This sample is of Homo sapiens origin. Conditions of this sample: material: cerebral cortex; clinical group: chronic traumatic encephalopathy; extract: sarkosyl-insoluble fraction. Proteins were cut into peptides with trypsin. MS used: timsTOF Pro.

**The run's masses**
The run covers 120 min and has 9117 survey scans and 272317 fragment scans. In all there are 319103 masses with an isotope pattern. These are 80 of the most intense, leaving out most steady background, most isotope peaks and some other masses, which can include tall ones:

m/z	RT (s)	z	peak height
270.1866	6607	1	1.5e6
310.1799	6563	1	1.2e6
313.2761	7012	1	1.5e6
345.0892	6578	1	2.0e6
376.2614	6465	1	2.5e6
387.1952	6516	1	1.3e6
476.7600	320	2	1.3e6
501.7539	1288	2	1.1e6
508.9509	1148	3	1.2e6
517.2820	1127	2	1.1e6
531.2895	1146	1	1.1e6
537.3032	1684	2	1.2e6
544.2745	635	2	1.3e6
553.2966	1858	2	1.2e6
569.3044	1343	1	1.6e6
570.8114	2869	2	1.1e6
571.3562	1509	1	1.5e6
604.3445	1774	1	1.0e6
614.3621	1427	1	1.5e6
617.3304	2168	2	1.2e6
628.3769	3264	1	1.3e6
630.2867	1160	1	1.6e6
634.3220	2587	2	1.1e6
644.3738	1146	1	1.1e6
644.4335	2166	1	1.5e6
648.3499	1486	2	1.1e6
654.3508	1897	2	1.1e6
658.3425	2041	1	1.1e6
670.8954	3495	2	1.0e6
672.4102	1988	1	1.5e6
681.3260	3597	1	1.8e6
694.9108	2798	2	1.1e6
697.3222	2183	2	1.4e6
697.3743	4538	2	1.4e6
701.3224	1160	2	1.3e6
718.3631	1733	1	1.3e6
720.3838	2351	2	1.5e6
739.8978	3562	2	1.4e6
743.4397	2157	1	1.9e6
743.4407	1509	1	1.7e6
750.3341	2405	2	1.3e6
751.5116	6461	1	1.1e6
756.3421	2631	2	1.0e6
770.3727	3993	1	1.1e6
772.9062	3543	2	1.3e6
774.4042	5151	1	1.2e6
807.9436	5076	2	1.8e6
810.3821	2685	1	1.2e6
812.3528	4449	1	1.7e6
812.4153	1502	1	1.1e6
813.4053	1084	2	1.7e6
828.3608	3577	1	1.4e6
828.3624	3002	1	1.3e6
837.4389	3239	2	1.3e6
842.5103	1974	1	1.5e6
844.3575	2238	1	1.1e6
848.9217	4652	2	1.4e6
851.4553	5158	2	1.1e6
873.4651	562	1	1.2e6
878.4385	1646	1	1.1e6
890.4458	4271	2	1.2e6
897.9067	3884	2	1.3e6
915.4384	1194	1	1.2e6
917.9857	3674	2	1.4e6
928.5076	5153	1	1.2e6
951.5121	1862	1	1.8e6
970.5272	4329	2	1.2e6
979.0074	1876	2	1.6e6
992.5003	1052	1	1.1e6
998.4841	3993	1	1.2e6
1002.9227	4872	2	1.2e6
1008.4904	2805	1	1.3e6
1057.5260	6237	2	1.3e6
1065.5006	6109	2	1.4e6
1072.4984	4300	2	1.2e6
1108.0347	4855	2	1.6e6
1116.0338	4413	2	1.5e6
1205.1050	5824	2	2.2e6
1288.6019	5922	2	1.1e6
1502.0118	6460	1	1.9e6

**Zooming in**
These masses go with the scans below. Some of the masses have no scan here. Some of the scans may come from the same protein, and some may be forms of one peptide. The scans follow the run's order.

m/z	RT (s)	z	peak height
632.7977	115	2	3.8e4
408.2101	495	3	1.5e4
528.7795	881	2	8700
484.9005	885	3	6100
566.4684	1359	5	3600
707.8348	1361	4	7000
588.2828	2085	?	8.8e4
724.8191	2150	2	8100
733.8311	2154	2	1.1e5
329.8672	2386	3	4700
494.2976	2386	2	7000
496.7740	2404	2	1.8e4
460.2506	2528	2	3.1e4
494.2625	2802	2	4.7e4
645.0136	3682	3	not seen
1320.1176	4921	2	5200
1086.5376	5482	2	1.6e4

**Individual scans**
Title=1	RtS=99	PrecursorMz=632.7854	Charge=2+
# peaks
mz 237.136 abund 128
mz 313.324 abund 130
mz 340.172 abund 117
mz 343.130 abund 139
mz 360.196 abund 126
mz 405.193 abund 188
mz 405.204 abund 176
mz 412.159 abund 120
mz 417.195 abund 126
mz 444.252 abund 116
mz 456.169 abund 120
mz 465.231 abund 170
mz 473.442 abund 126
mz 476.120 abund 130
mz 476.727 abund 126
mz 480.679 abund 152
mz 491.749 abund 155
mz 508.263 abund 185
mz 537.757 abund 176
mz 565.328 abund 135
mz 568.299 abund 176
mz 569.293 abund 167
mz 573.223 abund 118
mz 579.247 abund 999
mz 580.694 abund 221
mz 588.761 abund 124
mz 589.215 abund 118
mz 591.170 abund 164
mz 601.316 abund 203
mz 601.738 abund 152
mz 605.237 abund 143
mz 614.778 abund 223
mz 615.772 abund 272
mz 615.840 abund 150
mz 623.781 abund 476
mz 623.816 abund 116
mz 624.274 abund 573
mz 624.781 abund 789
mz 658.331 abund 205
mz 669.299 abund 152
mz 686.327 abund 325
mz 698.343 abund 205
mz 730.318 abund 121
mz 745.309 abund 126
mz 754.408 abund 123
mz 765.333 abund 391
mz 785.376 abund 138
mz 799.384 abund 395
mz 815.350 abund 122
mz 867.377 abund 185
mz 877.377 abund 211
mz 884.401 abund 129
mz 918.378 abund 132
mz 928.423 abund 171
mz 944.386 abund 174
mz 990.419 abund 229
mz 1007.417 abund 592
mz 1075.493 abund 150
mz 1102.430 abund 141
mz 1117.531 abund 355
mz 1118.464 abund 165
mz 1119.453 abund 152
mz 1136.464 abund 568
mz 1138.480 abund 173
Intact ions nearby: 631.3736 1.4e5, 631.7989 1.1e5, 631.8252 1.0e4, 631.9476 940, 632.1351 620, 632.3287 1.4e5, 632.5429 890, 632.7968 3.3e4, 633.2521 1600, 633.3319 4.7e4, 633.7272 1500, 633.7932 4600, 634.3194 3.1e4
Peak identities:
405.19	y3 +EEK
579.25	y4 +C(+71.04)
765.33	y5 +W
1007.42	y7 +NQ
1136.46	y8 +E
686.33	b5
1118.46	b8 +C(+71.04)EE
1119.45	y8-NH3
669.30	b5-NH3
658.33	a5
623.78	prec-H2O^2
624.27	prec-NH3^2
624.78	prec-NH3^2 iso1
Rank 1: KENQWC(+71.04)EEK
Assignment confidence: secure
Next best: none found
Source protein: S-phase kinase-associated protein 1 (SKP1, P63208)

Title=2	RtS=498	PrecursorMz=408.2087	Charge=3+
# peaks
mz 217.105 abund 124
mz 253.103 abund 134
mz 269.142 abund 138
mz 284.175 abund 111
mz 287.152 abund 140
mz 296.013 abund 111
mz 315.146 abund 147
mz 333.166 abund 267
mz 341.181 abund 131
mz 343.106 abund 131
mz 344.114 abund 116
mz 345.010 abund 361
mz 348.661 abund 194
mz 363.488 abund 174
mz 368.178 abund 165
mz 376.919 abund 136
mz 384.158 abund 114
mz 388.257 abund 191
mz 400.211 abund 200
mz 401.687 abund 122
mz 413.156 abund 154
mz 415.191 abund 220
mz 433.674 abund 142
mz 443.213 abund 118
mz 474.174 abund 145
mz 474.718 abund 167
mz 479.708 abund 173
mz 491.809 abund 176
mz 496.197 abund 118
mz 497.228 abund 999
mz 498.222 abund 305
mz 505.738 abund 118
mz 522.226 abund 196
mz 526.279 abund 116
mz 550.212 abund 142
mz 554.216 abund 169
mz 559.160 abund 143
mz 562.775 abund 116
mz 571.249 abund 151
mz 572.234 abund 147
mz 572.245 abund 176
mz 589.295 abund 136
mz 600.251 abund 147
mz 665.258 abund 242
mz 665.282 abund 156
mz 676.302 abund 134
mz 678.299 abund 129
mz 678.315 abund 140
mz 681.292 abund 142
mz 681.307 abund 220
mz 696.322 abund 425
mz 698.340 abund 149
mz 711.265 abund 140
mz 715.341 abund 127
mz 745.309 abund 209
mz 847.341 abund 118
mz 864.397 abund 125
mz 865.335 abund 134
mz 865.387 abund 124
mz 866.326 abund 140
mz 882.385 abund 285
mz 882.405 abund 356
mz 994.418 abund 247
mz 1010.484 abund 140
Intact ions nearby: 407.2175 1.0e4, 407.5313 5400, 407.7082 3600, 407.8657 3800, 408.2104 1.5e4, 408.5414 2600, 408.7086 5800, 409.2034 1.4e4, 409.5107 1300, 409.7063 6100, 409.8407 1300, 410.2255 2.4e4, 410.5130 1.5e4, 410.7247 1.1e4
Peak identities:
284.18	y2 +HK
696.32	y5 +C(+71.04)TH
348.66	y5^2
882.41	y6 +W
505.74	y7^2 +Q
678.32	y5-H2O
864.40	y6-H2O
865.39	y6-NH3
497.23	y7-NH3^2
Rank 1: VIQWC(+71.04)THHK
Assignment confidence: probable
Next best: none found
Source protein: S-phase kinase-associated protein 1 (SKP1, P63208)

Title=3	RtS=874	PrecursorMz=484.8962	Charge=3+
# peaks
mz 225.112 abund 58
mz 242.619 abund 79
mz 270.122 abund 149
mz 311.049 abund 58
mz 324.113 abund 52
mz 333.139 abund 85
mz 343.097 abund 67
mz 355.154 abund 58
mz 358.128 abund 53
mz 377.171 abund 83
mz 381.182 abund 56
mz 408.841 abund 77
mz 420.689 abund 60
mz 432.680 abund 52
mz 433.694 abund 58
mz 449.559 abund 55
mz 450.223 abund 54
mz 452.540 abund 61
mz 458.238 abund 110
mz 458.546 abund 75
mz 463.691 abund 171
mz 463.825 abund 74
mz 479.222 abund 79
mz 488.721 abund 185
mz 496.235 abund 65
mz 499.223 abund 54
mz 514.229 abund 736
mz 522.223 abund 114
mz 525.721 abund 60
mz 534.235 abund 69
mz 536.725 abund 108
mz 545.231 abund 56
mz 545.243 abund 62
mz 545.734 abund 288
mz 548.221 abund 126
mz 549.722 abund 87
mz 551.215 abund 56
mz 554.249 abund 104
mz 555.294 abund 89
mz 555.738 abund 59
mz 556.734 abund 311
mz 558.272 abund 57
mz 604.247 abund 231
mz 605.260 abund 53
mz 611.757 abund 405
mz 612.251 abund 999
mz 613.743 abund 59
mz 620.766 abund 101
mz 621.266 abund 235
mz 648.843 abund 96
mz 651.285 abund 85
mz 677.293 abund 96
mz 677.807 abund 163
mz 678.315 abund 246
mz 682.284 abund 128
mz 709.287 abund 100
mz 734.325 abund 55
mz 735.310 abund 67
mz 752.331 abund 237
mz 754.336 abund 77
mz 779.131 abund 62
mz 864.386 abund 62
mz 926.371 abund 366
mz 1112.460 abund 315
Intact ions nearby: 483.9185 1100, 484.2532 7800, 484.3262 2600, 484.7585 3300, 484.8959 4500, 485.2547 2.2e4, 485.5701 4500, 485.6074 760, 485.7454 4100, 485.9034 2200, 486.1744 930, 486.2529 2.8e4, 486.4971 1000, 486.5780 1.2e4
Against scan 2, the neutral mass is about 230.06 Da heavier. Moved by the same mass, divided by the ion's charge: scan 2's y2 to 514.23 (y4 here), y5 to 926.37 (y7 here), y5^2 to 463.69 (y7^2 here), y6 to 1112.46 (y8 here), y7^2 to 620.77 (y9^2 here).
Peak identities:
377.17	y3 +KDD
514.23	y4 +H
651.29	y5 +H
752.33	y6 +T
926.37	y7 +C(+71.04)
463.69	y7^2
1112.46	y8 +W
556.73	y8^2
620.77	y9^2 +Q
677.29	y10^2 +I
734.33	y6-H2O
735.31	y6-NH3
548.22	y8-NH3^2
611.76	y9-H2O^2
612.25	y9-NH3^2
479.22	prec-NH3^3
Rank 1: VIQWC(+71.04)THHKDD
Assignment confidence: secure
Next best: none found
Source protein: S-phase kinase-associated protein 1 (SKP1, P63208)

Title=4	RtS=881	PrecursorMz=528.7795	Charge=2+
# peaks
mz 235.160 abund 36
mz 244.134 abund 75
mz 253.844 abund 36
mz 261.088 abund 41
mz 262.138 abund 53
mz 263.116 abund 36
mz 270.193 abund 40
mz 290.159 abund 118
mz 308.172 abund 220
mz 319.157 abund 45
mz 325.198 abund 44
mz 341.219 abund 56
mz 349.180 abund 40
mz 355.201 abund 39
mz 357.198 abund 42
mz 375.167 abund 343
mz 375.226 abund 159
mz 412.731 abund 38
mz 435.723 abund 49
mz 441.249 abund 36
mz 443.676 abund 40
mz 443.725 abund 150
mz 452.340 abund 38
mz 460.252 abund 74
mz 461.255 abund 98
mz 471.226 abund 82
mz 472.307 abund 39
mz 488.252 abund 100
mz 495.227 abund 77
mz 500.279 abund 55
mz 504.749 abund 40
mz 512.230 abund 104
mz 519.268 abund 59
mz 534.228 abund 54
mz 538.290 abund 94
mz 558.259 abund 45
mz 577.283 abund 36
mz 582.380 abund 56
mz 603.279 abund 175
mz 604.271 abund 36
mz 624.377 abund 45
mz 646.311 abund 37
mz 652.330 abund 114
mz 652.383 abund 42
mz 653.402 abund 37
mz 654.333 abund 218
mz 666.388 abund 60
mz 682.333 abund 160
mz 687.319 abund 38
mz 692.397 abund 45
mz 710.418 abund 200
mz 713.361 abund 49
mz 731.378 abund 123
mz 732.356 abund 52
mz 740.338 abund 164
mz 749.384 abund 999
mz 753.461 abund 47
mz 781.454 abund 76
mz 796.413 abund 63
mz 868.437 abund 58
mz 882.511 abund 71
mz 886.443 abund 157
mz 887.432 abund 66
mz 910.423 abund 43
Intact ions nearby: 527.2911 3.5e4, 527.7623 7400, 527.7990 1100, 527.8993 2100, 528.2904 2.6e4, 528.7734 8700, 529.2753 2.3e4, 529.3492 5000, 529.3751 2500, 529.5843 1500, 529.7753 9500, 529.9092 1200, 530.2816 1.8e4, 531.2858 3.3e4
Peak identities:
262.14	y2 +DK
375.23	y3 +L
538.29	y4 +Y
652.33	y5 +N
749.38	y6 +P
886.44	y7 +H
443.73	y7^2
308.17	b3 +AVH
519.27	b5 +PN
682.33	b6 +Y
731.38	y6-H2O
732.36	y6-NH3
868.44	y7-H2O
290.16	b3-H2O
654.33	a6
375.17	int. PNY
488.25	int. PNYL
603.28	int. PNYLD
Rank 1: AVHPNYLDK
Assignment confidence: secure
Next best: none found
Source protein: Aspartyl aminopeptidase (DNPEP, Q9ULA0)

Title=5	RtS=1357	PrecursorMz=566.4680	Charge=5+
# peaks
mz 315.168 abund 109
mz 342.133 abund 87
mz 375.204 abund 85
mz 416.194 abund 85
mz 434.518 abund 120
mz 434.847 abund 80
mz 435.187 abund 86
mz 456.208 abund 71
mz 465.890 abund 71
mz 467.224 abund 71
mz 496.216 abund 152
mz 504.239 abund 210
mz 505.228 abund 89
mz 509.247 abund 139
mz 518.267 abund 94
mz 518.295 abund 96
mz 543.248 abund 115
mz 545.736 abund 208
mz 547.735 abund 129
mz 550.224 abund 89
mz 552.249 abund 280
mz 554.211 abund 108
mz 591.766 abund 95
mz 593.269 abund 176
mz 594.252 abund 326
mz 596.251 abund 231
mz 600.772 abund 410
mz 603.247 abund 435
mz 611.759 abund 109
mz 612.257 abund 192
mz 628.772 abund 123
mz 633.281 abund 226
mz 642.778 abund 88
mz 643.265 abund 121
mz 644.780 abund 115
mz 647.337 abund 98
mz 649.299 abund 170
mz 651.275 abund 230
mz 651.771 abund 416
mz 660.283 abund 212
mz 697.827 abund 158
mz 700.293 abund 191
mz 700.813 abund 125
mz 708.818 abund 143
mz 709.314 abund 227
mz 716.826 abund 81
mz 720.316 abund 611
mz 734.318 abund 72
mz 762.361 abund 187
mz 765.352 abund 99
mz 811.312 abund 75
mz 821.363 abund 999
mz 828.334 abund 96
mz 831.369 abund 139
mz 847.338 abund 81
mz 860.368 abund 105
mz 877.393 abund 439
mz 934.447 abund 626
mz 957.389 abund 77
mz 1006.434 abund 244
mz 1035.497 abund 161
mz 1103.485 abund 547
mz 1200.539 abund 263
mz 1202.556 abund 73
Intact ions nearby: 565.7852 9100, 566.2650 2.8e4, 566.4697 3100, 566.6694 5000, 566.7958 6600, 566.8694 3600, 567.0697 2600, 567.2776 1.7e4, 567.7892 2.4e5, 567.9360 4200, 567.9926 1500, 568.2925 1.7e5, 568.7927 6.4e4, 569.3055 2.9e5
Peak identities:
518.30	y4
647.34	y5 +E
762.36	y6 +D
877.39	y7 +D
1006.43	y8 +E
1103.49	y9 +P
552.25	y9^2
1200.54	y10 +P
600.77	y10^2
649.30	y11^2 +P
697.83	y12^2 +P
315.17	y5-H2O^2
860.37	y7-NH3
591.77	y10-H2O^2
709.31	b11-NH3^2
342.13	int. PED
456.21	int. KDDP
496.22	int. HKDD
550.22	int. C(+71.04)THH
554.21	int. PPEDD
Rank 1: VIQWC(+71.04)THHKDDPPPPEDDENKEK
Assignment confidence: probable
Next best: none found
Source protein: S-phase kinase-associated protein 1 (SKP1, P63208)

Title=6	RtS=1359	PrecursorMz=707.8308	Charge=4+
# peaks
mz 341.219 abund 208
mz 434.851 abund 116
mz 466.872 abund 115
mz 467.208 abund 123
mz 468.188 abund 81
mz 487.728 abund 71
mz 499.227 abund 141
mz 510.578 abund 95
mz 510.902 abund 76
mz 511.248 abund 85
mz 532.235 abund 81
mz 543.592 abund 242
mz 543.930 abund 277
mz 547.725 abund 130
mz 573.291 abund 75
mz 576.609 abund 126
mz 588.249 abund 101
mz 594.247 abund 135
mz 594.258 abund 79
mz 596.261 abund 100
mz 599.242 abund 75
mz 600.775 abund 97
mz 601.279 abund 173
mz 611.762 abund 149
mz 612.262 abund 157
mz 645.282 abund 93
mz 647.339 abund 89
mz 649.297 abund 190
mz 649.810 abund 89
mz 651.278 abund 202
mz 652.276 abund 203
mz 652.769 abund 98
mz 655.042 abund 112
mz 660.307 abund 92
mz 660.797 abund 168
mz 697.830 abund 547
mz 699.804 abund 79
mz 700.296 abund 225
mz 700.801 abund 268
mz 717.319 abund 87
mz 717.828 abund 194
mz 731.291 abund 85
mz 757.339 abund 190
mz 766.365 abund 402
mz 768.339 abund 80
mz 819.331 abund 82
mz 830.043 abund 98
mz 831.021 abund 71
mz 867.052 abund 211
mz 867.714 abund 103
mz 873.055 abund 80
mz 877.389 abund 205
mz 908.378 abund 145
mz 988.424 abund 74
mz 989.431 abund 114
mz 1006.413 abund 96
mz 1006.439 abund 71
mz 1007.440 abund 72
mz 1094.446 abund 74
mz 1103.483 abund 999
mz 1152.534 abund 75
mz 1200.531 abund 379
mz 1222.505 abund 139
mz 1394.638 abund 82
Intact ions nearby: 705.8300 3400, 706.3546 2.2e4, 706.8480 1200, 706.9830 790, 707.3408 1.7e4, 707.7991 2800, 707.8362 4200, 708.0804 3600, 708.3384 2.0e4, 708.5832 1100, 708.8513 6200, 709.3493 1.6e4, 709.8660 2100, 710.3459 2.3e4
Same neutral mass as scan 5, at another charge and at about the same time. Shared peaks include scan 5's y5, y7, y8, y9, y10, y10^2, y11^2 and y12^2.
Peak identities:
647.34	y5
877.39	y7 +DD
1006.44	y8 +E
1103.48	y9 +P
1200.53	y10 +P
600.78	y10^2
649.30	y11^2 +P
1394.64	y12 +P
697.83	y12^2
830.04	y20^3
341.22	b3 +VIQ
660.31	b10^2
717.83	b11^2 +D
766.37	b12^2 +P
511.25	b12^3
543.59	b13^3 +P
988.42	y8-H2O
599.24	int. WC(+71.04)TH
543.93	b13^3 iso1
1007.44	y8 iso1
Rank 1: VIQWC(+71.04)THHKDDPPPPEDDENKEK
Assignment confidence: probable
Next best: none found
Source protein: S-phase kinase-associated protein 1 (SKP1, P63208)

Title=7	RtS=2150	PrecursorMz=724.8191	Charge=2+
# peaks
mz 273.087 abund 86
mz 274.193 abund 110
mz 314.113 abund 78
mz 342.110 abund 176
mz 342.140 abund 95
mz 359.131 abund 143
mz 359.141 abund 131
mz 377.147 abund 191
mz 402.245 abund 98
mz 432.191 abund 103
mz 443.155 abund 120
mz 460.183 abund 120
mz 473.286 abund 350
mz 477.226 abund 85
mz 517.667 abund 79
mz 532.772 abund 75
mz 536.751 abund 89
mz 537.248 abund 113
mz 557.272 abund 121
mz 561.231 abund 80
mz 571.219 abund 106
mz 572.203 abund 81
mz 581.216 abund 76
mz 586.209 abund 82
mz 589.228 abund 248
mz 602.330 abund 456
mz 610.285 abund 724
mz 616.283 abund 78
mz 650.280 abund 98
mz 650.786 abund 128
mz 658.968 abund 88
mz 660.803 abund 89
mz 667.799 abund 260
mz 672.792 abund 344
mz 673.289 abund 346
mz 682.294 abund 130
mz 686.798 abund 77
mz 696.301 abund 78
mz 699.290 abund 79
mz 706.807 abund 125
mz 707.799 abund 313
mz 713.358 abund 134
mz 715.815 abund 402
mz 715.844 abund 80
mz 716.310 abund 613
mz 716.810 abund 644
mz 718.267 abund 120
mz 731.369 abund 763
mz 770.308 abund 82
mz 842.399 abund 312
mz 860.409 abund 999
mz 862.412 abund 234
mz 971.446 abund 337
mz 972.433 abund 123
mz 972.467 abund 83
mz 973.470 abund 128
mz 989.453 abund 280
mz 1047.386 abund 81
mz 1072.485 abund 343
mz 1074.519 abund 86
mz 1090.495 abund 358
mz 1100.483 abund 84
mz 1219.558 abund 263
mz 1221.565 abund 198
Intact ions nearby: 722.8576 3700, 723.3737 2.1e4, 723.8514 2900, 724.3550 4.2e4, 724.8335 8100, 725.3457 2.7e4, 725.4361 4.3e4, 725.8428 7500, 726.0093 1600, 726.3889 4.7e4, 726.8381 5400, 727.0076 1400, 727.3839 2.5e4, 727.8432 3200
Peak identities:
402.25	y3 +QVR
473.29	y4 +A
602.33	y5 +E
731.37	y6 +E
860.41	y7 +E
989.45	y8 +E
1072.49	y9 +T(-18.01)
536.75	y9^2
1219.56	y10 +F
610.29	y10^2
667.80	y11^2 +D
377.15	b3 +NDF
460.18	b4 +T(-18.01)
589.23	b5 +E
718.27	b6 +E
1047.39	b9 +EEA
713.36	y6-H2O
842.40	y7-H2O
971.45	y8-H2O
972.43	y8-NH3
359.13	b3-H2O
443.16	b4-NH3
571.22	b5-H2O
572.20	b5-NH3
432.19	a4
561.23	a5
715.82	prec-H2O^2
716.31	prec-NH3^2
537.25	y9^2 iso1
716.81	prec-NH3^2 iso1
Rank 1: NDFT(-18.01)EEEEAQVR
Assignment confidence: probable
Next best: none found
Source protein: S-phase kinase-associated protein 1 (SKP1, P63208)

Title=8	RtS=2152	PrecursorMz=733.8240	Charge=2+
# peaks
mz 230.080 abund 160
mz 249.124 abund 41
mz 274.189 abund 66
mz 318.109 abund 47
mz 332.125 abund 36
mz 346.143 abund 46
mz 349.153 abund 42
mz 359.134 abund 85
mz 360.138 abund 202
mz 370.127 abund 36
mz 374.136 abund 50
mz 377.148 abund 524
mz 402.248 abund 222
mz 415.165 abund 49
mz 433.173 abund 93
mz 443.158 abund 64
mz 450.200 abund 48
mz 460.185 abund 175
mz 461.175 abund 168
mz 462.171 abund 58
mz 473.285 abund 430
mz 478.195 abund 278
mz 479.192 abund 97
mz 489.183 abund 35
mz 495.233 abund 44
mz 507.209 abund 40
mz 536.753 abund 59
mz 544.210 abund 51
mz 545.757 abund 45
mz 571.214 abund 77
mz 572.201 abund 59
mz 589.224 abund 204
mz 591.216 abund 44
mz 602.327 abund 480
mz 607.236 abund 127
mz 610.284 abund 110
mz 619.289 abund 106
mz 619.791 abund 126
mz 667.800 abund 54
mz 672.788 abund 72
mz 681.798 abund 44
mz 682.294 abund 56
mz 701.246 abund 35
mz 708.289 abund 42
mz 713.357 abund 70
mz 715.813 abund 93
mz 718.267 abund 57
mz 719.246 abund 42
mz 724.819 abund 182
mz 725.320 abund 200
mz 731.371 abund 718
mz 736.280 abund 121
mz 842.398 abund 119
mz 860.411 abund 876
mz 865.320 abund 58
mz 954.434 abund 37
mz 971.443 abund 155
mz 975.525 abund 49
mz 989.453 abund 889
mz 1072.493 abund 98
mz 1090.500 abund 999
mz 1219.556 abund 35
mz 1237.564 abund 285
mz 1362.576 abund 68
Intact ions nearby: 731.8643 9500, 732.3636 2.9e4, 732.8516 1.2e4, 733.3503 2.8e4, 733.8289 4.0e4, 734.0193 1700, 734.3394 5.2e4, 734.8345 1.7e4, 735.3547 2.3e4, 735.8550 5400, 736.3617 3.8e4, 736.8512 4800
Compared with scan 7, the neutral mass is about 18.01 Da heavier. Shared peaks include that scan's b3, y3, y4, y5, y6, y7 and y8. Moved by the same mass, divided by the ion's charge: that scan's b4 to 478.20, b5 to 607.24, b6 to 736.28, y9 to 1090.50, y9^2 to 545.76.
Peak identities:
274.19	y2 +VR
402.25	y3 +Q
473.29	y4 +A
602.33	y5 +E
731.37	y6 +E
860.41	y7 +E
989.45	y8 +E
495.23	y8^2
1090.50	y9 +T
545.76	y9^2
1237.56	y10 +F
619.29	y10^2
230.08	b2 +ND
377.15	b3 +F
478.20	b4 +T
607.24	b5 +E
736.28	b6 +E
865.32	b7 +E
713.36	y6-H2O
842.40	y7-H2O
971.44	y8-H2O
1072.49	y9-H2O
536.75	y9-H2O^2
1219.56	y10-H2O
610.28	y10-H2O^2
667.80	y11-H2O^2
359.13	b3-H2O
460.19	b4-H2O
461.18	b4-NH3
589.22	b5-H2O
718.27	b6-H2O
719.25	b6-NH3
349.15	a3
450.20	a4
708.29	a6
724.82	prec-H2O^2
725.32	prec-NH3^2
249.12	int. FT
489.18	int. TEEE
507.21	int. FTEE
619.79	y10^2 iso1
Rank 1: NDFTEEEEAQVR
Assignment confidence: secure
Next best: none found
Source protein: S-phase kinase-associated protein 1 (SKP1, P63208)

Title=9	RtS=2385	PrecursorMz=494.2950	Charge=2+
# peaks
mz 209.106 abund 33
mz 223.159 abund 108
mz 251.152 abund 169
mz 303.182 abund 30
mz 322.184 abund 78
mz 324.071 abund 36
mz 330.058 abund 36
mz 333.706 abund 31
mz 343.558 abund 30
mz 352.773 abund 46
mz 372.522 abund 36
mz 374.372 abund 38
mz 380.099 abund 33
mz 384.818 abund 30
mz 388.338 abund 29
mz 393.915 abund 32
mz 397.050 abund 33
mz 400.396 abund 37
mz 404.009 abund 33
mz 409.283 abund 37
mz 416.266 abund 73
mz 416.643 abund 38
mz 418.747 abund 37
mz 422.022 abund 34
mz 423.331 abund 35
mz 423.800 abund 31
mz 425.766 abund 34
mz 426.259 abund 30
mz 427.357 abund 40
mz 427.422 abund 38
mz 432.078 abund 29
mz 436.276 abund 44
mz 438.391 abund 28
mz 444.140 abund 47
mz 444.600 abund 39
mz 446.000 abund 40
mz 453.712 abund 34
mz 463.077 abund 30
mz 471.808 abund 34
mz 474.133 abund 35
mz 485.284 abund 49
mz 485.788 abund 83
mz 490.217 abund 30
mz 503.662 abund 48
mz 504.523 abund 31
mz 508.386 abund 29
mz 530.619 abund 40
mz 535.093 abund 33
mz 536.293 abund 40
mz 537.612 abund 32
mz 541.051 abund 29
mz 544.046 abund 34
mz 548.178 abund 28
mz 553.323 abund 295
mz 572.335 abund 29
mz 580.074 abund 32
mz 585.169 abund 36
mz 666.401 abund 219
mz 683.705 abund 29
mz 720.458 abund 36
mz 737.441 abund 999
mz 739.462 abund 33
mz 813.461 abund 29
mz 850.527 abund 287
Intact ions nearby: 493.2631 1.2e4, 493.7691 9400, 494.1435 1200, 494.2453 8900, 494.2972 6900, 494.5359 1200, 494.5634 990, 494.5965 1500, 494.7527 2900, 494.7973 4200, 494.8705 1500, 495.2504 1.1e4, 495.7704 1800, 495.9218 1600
Peak identities:
303.18	y2 +QR
416.27	y3 +L
553.32	y4 +H
666.40	y5 +I
333.71	y5^2
737.44	y6 +A
850.53	y7 +L
425.77	y7^2
251.15	b2 +HL
322.18	b3 +A
572.34	b5 +IH
813.46	b7 +LQ
536.29	y4-NH3
223.16	a2
485.28	prec-H2O^2
485.79	prec-NH3^2
Rank 1: HLAIHLQR
Assignment confidence: secure
Next best: none found
Source protein: Aspartyl aminopeptidase (DNPEP, Q9ULA0)

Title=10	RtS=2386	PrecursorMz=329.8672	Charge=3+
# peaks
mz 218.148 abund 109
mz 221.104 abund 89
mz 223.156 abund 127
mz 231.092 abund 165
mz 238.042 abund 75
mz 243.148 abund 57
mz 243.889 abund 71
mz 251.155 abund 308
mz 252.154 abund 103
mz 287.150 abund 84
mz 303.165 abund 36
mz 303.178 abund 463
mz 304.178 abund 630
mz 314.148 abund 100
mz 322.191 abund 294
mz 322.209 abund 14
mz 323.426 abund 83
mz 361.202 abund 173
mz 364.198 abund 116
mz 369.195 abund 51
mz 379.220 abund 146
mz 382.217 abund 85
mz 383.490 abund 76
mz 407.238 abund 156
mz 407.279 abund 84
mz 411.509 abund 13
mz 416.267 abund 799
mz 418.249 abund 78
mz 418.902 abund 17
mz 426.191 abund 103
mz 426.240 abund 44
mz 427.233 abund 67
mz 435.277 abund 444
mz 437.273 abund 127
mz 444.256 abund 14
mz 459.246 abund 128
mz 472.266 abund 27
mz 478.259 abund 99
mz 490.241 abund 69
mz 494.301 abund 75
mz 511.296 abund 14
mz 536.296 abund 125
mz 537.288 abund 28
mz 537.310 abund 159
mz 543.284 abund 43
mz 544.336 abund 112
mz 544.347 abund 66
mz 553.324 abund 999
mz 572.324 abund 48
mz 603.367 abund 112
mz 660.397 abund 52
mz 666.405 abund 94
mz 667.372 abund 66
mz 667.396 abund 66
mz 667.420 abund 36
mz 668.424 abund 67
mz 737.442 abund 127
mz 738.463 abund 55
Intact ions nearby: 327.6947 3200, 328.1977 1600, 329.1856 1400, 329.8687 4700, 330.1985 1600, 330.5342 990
Same neutral mass as scan 9, in a different charge state and at about the same time. Recurring here: that scan's b2, b3, b5, y2, y3, y4, y5 and y6.
Peak identities:
303.18	y2 +QR
416.27	y3 +L
553.32	y4 +H
666.41	y5 +I
737.44	y6 +A
251.16	b2 +HL
322.19	b3 +A
435.28	b4 +I
572.32	b5 +H
407.24	b7^2 +LQ
536.30	y4-NH3
304.18	b3-H2O
667.40	b6-H2O
223.16	a2
407.28	a4
544.34	a5
494.30	prec^2
Rank 1: HLAIHLQR
Assignment confidence: secure
Next best: none found
Source protein: Aspartyl aminopeptidase (DNPEP, Q9ULA0)

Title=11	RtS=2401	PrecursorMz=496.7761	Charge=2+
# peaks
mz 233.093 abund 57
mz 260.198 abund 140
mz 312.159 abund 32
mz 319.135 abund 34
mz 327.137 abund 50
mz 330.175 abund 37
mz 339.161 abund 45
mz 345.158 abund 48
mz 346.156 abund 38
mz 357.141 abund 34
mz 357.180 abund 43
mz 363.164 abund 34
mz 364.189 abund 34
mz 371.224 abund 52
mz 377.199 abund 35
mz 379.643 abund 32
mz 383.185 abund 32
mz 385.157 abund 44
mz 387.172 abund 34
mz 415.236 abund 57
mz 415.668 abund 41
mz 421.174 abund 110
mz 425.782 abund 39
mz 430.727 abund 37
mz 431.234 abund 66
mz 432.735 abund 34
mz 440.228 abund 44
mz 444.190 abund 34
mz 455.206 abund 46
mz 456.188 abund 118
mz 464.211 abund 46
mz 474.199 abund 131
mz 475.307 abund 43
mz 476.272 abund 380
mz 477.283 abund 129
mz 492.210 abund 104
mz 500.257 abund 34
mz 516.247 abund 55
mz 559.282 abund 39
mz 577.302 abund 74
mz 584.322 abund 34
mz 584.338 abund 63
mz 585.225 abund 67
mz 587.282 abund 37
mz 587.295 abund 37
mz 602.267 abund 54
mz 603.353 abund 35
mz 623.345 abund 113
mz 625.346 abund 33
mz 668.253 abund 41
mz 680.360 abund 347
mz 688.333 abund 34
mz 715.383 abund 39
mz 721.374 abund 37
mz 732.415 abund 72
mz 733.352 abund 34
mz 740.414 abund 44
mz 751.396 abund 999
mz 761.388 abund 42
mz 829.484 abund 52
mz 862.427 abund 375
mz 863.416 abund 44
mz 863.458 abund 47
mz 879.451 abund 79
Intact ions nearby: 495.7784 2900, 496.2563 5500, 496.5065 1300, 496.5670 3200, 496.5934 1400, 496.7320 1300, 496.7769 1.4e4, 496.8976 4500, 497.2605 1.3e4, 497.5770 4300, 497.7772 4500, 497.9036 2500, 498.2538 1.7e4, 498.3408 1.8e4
Peak identities:
260.20	y2 +LK
476.27	y4 +SE
623.35	y5 +F
680.36	y6 +G
751.40	y7 +A
879.45	y8 +Q
440.23	y8^2
733.35	b7
371.22	y3-H2O
862.43	y8-NH3
431.23	y8-H2O^2
500.26	b5-NH3
587.28	b6-NH3
363.16	int. AGFS
421.17	int. GFSE
Rank 1: LQAGFSELK
Assignment confidence: secure
Next best: none found
Source protein: Aspartyl aminopeptidase (DNPEP, Q9ULA0)

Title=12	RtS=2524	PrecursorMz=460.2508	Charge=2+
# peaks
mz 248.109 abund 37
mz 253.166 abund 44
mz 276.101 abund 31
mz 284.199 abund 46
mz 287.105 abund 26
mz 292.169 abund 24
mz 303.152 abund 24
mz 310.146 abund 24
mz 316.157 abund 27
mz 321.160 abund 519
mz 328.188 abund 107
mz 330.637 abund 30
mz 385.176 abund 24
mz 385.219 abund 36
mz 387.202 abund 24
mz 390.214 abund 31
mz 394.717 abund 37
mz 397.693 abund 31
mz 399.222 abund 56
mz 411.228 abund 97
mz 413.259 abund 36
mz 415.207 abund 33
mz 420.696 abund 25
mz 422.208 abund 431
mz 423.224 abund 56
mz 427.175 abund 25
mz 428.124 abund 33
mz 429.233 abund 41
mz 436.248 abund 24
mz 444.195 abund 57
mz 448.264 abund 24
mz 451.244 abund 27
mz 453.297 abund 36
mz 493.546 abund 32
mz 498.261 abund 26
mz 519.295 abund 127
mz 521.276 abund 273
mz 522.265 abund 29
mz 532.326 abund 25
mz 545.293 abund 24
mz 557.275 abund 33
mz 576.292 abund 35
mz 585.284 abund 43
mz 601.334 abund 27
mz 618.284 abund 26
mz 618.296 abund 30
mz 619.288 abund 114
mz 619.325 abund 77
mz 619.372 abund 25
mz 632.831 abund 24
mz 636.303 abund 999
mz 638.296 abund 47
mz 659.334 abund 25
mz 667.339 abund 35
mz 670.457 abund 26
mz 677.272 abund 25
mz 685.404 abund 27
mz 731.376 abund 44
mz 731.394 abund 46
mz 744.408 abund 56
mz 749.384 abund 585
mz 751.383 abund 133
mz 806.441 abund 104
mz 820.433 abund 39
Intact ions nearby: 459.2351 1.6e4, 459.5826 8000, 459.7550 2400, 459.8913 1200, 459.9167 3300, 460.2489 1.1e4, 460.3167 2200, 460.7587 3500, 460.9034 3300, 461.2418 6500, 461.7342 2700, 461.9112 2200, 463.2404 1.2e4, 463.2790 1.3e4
Peak identities:
321.16	y2 +C(+71.04)K
422.21	y3 +T
521.28	y4 +V
636.30	y5 +D
749.38	y6 +L
284.20	b3 +GLL
399.22	b4 +D
303.15	y2-H2O
618.30	y5-H2O
310.15	y5-NH3^2
731.38	y6-H2O
423.22	y7-NH3^2
451.24	prec-H2O^2
248.11	int. TC(+71.04)-CO
276.10	int. TC(+71.04)
328.19	int. LDV
429.23	int. LDVT
Rank 1: GLLDVTC(+71.04)K
Assignment confidence: secure
Next best: none found
Source protein: S-phase kinase-associated protein 1 (SKP1, P63208)

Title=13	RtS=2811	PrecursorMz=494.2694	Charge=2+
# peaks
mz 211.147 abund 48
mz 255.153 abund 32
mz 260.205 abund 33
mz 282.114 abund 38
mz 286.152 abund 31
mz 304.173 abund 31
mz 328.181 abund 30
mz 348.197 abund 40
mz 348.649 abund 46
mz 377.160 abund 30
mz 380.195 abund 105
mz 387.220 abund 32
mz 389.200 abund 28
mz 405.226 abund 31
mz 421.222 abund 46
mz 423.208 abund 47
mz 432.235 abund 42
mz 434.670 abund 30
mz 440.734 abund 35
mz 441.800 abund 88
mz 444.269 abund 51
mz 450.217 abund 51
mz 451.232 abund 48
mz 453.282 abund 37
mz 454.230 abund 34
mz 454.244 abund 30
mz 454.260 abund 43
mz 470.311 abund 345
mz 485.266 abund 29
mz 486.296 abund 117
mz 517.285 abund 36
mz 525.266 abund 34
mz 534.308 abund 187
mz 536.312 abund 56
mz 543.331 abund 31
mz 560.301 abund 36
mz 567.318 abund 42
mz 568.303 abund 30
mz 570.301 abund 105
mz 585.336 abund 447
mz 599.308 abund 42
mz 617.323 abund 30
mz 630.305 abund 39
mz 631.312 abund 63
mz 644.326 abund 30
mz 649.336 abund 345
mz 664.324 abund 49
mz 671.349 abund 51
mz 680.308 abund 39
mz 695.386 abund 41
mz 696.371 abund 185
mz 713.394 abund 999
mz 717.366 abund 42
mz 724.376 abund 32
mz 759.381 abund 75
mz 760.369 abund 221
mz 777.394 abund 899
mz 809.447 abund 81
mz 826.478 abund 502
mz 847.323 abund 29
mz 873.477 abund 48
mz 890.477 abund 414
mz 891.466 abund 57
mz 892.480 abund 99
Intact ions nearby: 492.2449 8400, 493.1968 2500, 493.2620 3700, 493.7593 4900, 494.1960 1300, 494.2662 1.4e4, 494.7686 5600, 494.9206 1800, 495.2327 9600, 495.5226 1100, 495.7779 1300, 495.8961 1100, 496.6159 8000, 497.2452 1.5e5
Peak identities:
421.22	y3 +M(+15.99)VR
534.31	y4 +L
649.34	y5 +D
777.39	y6 +Q
389.20	y6^2
890.48	y7 +L
211.15	b2 +PL
454.23	b4 +QD
567.32	b5 +L
470.31	y4-CH4SO
517.29	y4-NH3
585.34	y5-CH4SO
713.39	y6-CH4SO
759.38	y6-H2O
760.37	y6-NH3
380.20	y6-H2O^2
826.48	y7-CH4SO
485.27	prec-H2O^2
Rank 1: PLQDLM(+15.99)VR
Assignment confidence: secure
Next best: none found
Source protein: Aspartyl aminopeptidase (DNPEP, Q9ULA0)

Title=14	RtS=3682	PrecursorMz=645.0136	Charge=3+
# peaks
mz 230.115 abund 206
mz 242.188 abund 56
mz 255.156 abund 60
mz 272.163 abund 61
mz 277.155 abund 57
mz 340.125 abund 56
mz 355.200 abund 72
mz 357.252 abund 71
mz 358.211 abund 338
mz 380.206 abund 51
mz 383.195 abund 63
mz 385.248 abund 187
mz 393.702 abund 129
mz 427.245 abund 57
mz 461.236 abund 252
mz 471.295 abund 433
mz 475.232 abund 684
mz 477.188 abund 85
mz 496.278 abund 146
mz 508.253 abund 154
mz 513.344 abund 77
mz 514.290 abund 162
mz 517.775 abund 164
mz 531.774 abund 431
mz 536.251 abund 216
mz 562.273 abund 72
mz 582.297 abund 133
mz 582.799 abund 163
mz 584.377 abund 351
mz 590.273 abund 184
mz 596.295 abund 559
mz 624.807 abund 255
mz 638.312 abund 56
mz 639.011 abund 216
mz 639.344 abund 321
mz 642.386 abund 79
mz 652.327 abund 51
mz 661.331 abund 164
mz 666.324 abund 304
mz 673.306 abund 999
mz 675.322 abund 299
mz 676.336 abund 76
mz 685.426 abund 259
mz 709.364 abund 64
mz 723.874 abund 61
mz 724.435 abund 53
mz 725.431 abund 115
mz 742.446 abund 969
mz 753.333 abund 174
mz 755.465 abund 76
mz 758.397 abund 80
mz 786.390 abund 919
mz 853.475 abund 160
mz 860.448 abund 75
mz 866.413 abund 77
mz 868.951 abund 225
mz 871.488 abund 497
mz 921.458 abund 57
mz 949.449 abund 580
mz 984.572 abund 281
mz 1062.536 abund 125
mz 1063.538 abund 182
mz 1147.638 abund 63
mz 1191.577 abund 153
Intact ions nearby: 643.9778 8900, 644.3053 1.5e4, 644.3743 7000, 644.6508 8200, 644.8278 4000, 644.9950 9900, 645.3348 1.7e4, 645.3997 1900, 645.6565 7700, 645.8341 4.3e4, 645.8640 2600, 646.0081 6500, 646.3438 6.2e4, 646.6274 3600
Peak identities:
742.45	y7
871.49	y8 +E
984.57	y9 +L
639.34	b6
949.45	b9 +D(-18.01)VN
1062.54	b10 +L
1191.58	b11 +E
242.19	y2-H2O
724.44	y7-H2O
725.43	y7-NH3
853.48	y8-H2O
427.25	y8-H2O^2
639.01	prec-H2O^3
Rank 1: VDIDVPD(-18.01)VNLEAPEGKLK
Assignment confidence: outside chance
Next best: VD(-18.01)IDVPDVNLEAPEGKLK - outside chance; VDID(-18.01)VPDVNLEAPEGKLK - outside chance
Same sequence; the site is what is uncertain.
Source protein: Neuroblast differentiation-associated protein AHNAK (AHNAK, Q09666), if the peptide is right

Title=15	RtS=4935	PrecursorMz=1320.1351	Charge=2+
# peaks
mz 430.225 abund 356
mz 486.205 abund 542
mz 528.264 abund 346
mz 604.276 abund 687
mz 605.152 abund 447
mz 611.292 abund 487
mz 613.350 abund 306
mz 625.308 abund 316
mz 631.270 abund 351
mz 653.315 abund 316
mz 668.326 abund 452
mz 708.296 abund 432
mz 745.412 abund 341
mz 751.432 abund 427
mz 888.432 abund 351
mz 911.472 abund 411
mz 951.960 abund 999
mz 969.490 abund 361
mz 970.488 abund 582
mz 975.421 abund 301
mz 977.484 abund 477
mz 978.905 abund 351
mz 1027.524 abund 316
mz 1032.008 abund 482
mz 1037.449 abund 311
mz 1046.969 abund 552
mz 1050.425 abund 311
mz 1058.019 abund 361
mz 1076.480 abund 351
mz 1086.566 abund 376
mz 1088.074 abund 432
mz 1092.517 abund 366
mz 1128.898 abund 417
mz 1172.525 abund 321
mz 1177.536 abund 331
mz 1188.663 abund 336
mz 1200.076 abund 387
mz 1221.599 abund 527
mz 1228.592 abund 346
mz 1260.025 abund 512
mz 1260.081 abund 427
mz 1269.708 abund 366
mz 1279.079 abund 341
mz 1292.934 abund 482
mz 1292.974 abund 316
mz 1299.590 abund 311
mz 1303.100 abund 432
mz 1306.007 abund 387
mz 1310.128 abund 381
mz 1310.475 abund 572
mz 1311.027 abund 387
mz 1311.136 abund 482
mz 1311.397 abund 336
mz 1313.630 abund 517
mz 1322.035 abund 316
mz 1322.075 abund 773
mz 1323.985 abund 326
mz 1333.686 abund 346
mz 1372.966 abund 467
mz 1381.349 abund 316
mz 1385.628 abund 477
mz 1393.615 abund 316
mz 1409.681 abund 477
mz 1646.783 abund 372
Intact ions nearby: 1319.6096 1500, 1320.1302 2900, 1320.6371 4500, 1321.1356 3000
Peak identities:
430.23	y4
604.28	y5 +C(+71.04)
977.48	y18^2
528.26	b5
969.49	b10
1172.53	y10-NH3
611.29	b6-H2O
668.33	b7-H2O
1311.14	prec-H2O^2
Rank 1: LEGDLTGPSVGVEVPDVELEC(+71.04)PDAK
Assignment confidence: uncertain
Next best: none found
Source protein: Neuroblast differentiation-associated protein AHNAK (AHNAK, Q09666), if the peptide is right

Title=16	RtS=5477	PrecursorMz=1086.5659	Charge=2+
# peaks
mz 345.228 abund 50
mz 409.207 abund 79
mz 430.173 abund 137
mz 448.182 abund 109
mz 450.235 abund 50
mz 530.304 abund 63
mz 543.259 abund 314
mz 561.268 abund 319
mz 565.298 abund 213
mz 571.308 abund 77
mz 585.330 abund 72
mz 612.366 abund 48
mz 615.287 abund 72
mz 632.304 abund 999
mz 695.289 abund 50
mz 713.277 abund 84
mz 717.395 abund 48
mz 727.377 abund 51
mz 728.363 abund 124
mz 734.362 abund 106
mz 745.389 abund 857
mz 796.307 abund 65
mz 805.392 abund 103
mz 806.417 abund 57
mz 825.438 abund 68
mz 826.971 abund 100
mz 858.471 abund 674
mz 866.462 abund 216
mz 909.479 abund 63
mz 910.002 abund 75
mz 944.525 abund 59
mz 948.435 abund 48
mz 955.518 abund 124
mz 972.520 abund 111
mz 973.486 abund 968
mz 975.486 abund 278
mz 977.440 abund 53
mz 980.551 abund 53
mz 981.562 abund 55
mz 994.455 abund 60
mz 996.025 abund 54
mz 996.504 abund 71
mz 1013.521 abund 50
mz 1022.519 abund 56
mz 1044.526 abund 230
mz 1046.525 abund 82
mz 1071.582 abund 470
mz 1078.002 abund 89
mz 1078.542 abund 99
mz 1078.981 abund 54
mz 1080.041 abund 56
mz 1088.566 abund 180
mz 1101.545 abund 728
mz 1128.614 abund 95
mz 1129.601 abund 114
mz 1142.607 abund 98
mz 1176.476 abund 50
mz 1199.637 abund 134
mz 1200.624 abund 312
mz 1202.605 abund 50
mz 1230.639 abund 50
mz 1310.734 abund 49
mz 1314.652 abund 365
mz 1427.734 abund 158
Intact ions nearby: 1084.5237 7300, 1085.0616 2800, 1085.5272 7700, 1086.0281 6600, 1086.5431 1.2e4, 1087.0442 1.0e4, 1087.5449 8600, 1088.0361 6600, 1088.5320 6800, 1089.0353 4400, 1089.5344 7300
Peak identities:
858.47	y7
973.49	y8 +D
1044.53	y9 +A
727.38	b6
1199.64	b11
1314.65	b12 +D
1427.73	y13-H2O
1013.52	y18-NH3^2
805.39	b15-H2O^2
Rank 1: EEIARQAAKMADEAILQER
Assignment confidence: uncertain
Next best: none found
Source protein: Nuclear receptor coactivator 5 (NCOA5, Q9HCD5), if the peptide is right
Likely interfering peptide: FADDTYTESYISTIGVDFK [z=2] - y3 409.21, y5 565.30, b6 713.28, y8 866.46, y10 1142.61

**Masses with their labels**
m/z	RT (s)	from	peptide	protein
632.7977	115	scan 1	KENQWC(+71.04)EEK	SKP1
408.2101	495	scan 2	VIQWC(+71.04)THHK	SKP1
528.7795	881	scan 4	AVHPNYLDK	DNPEP
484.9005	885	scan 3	VIQWC(+71.04)THHKDD	SKP1
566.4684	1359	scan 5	VIQWC(+71.04)THHKDDPPPPEDDENKEK	SKP1
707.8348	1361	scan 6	VIQWC(+71.04)THHKDDPPPPEDDENKEK	SKP1
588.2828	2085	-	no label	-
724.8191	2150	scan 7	NDFT(-18.01)EEEEAQVR	SKP1
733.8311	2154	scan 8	NDFTEEEEAQVR	SKP1
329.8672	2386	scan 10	HLAIHLQR	DNPEP
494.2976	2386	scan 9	HLAIHLQR	DNPEP
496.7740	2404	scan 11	LQAGFSELK	DNPEP
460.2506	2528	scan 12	GLLDVTC(+71.04)K	SKP1
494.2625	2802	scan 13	PLQDLM(+15.99)VR	DNPEP
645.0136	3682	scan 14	VDIDVPD(-18.01)VNLEAPEGKLK (only a guess)	AHNAK, if the peptide is right
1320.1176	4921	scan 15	LEGDLTGPSVGVEVPDVELEC(+71.04)PDAK (uncertain)	AHNAK, if the peptide is right
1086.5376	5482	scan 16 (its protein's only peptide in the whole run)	EEIARQAAKMADEAILQER (only a guess)	NCOA5, if the peptide is right (rests on one peptide)

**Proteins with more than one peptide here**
- Scans 1, 2, 3, 5, 6, 7, 8 and 12: 6 peptides of S-phase kinase-associated protein 1 (SKP1, P63208). These scans cover residues 58-80, 114-121 and 143-163 of its 163 residues.
- Scans 4, 9, 10, 11 and 13: 4 peptides of Aspartyl aminopeptidase (DNPEP, Q9ULA0). These scans cover residues 53-61, 176-183, 360-368 and 411-418 of its 485 residues.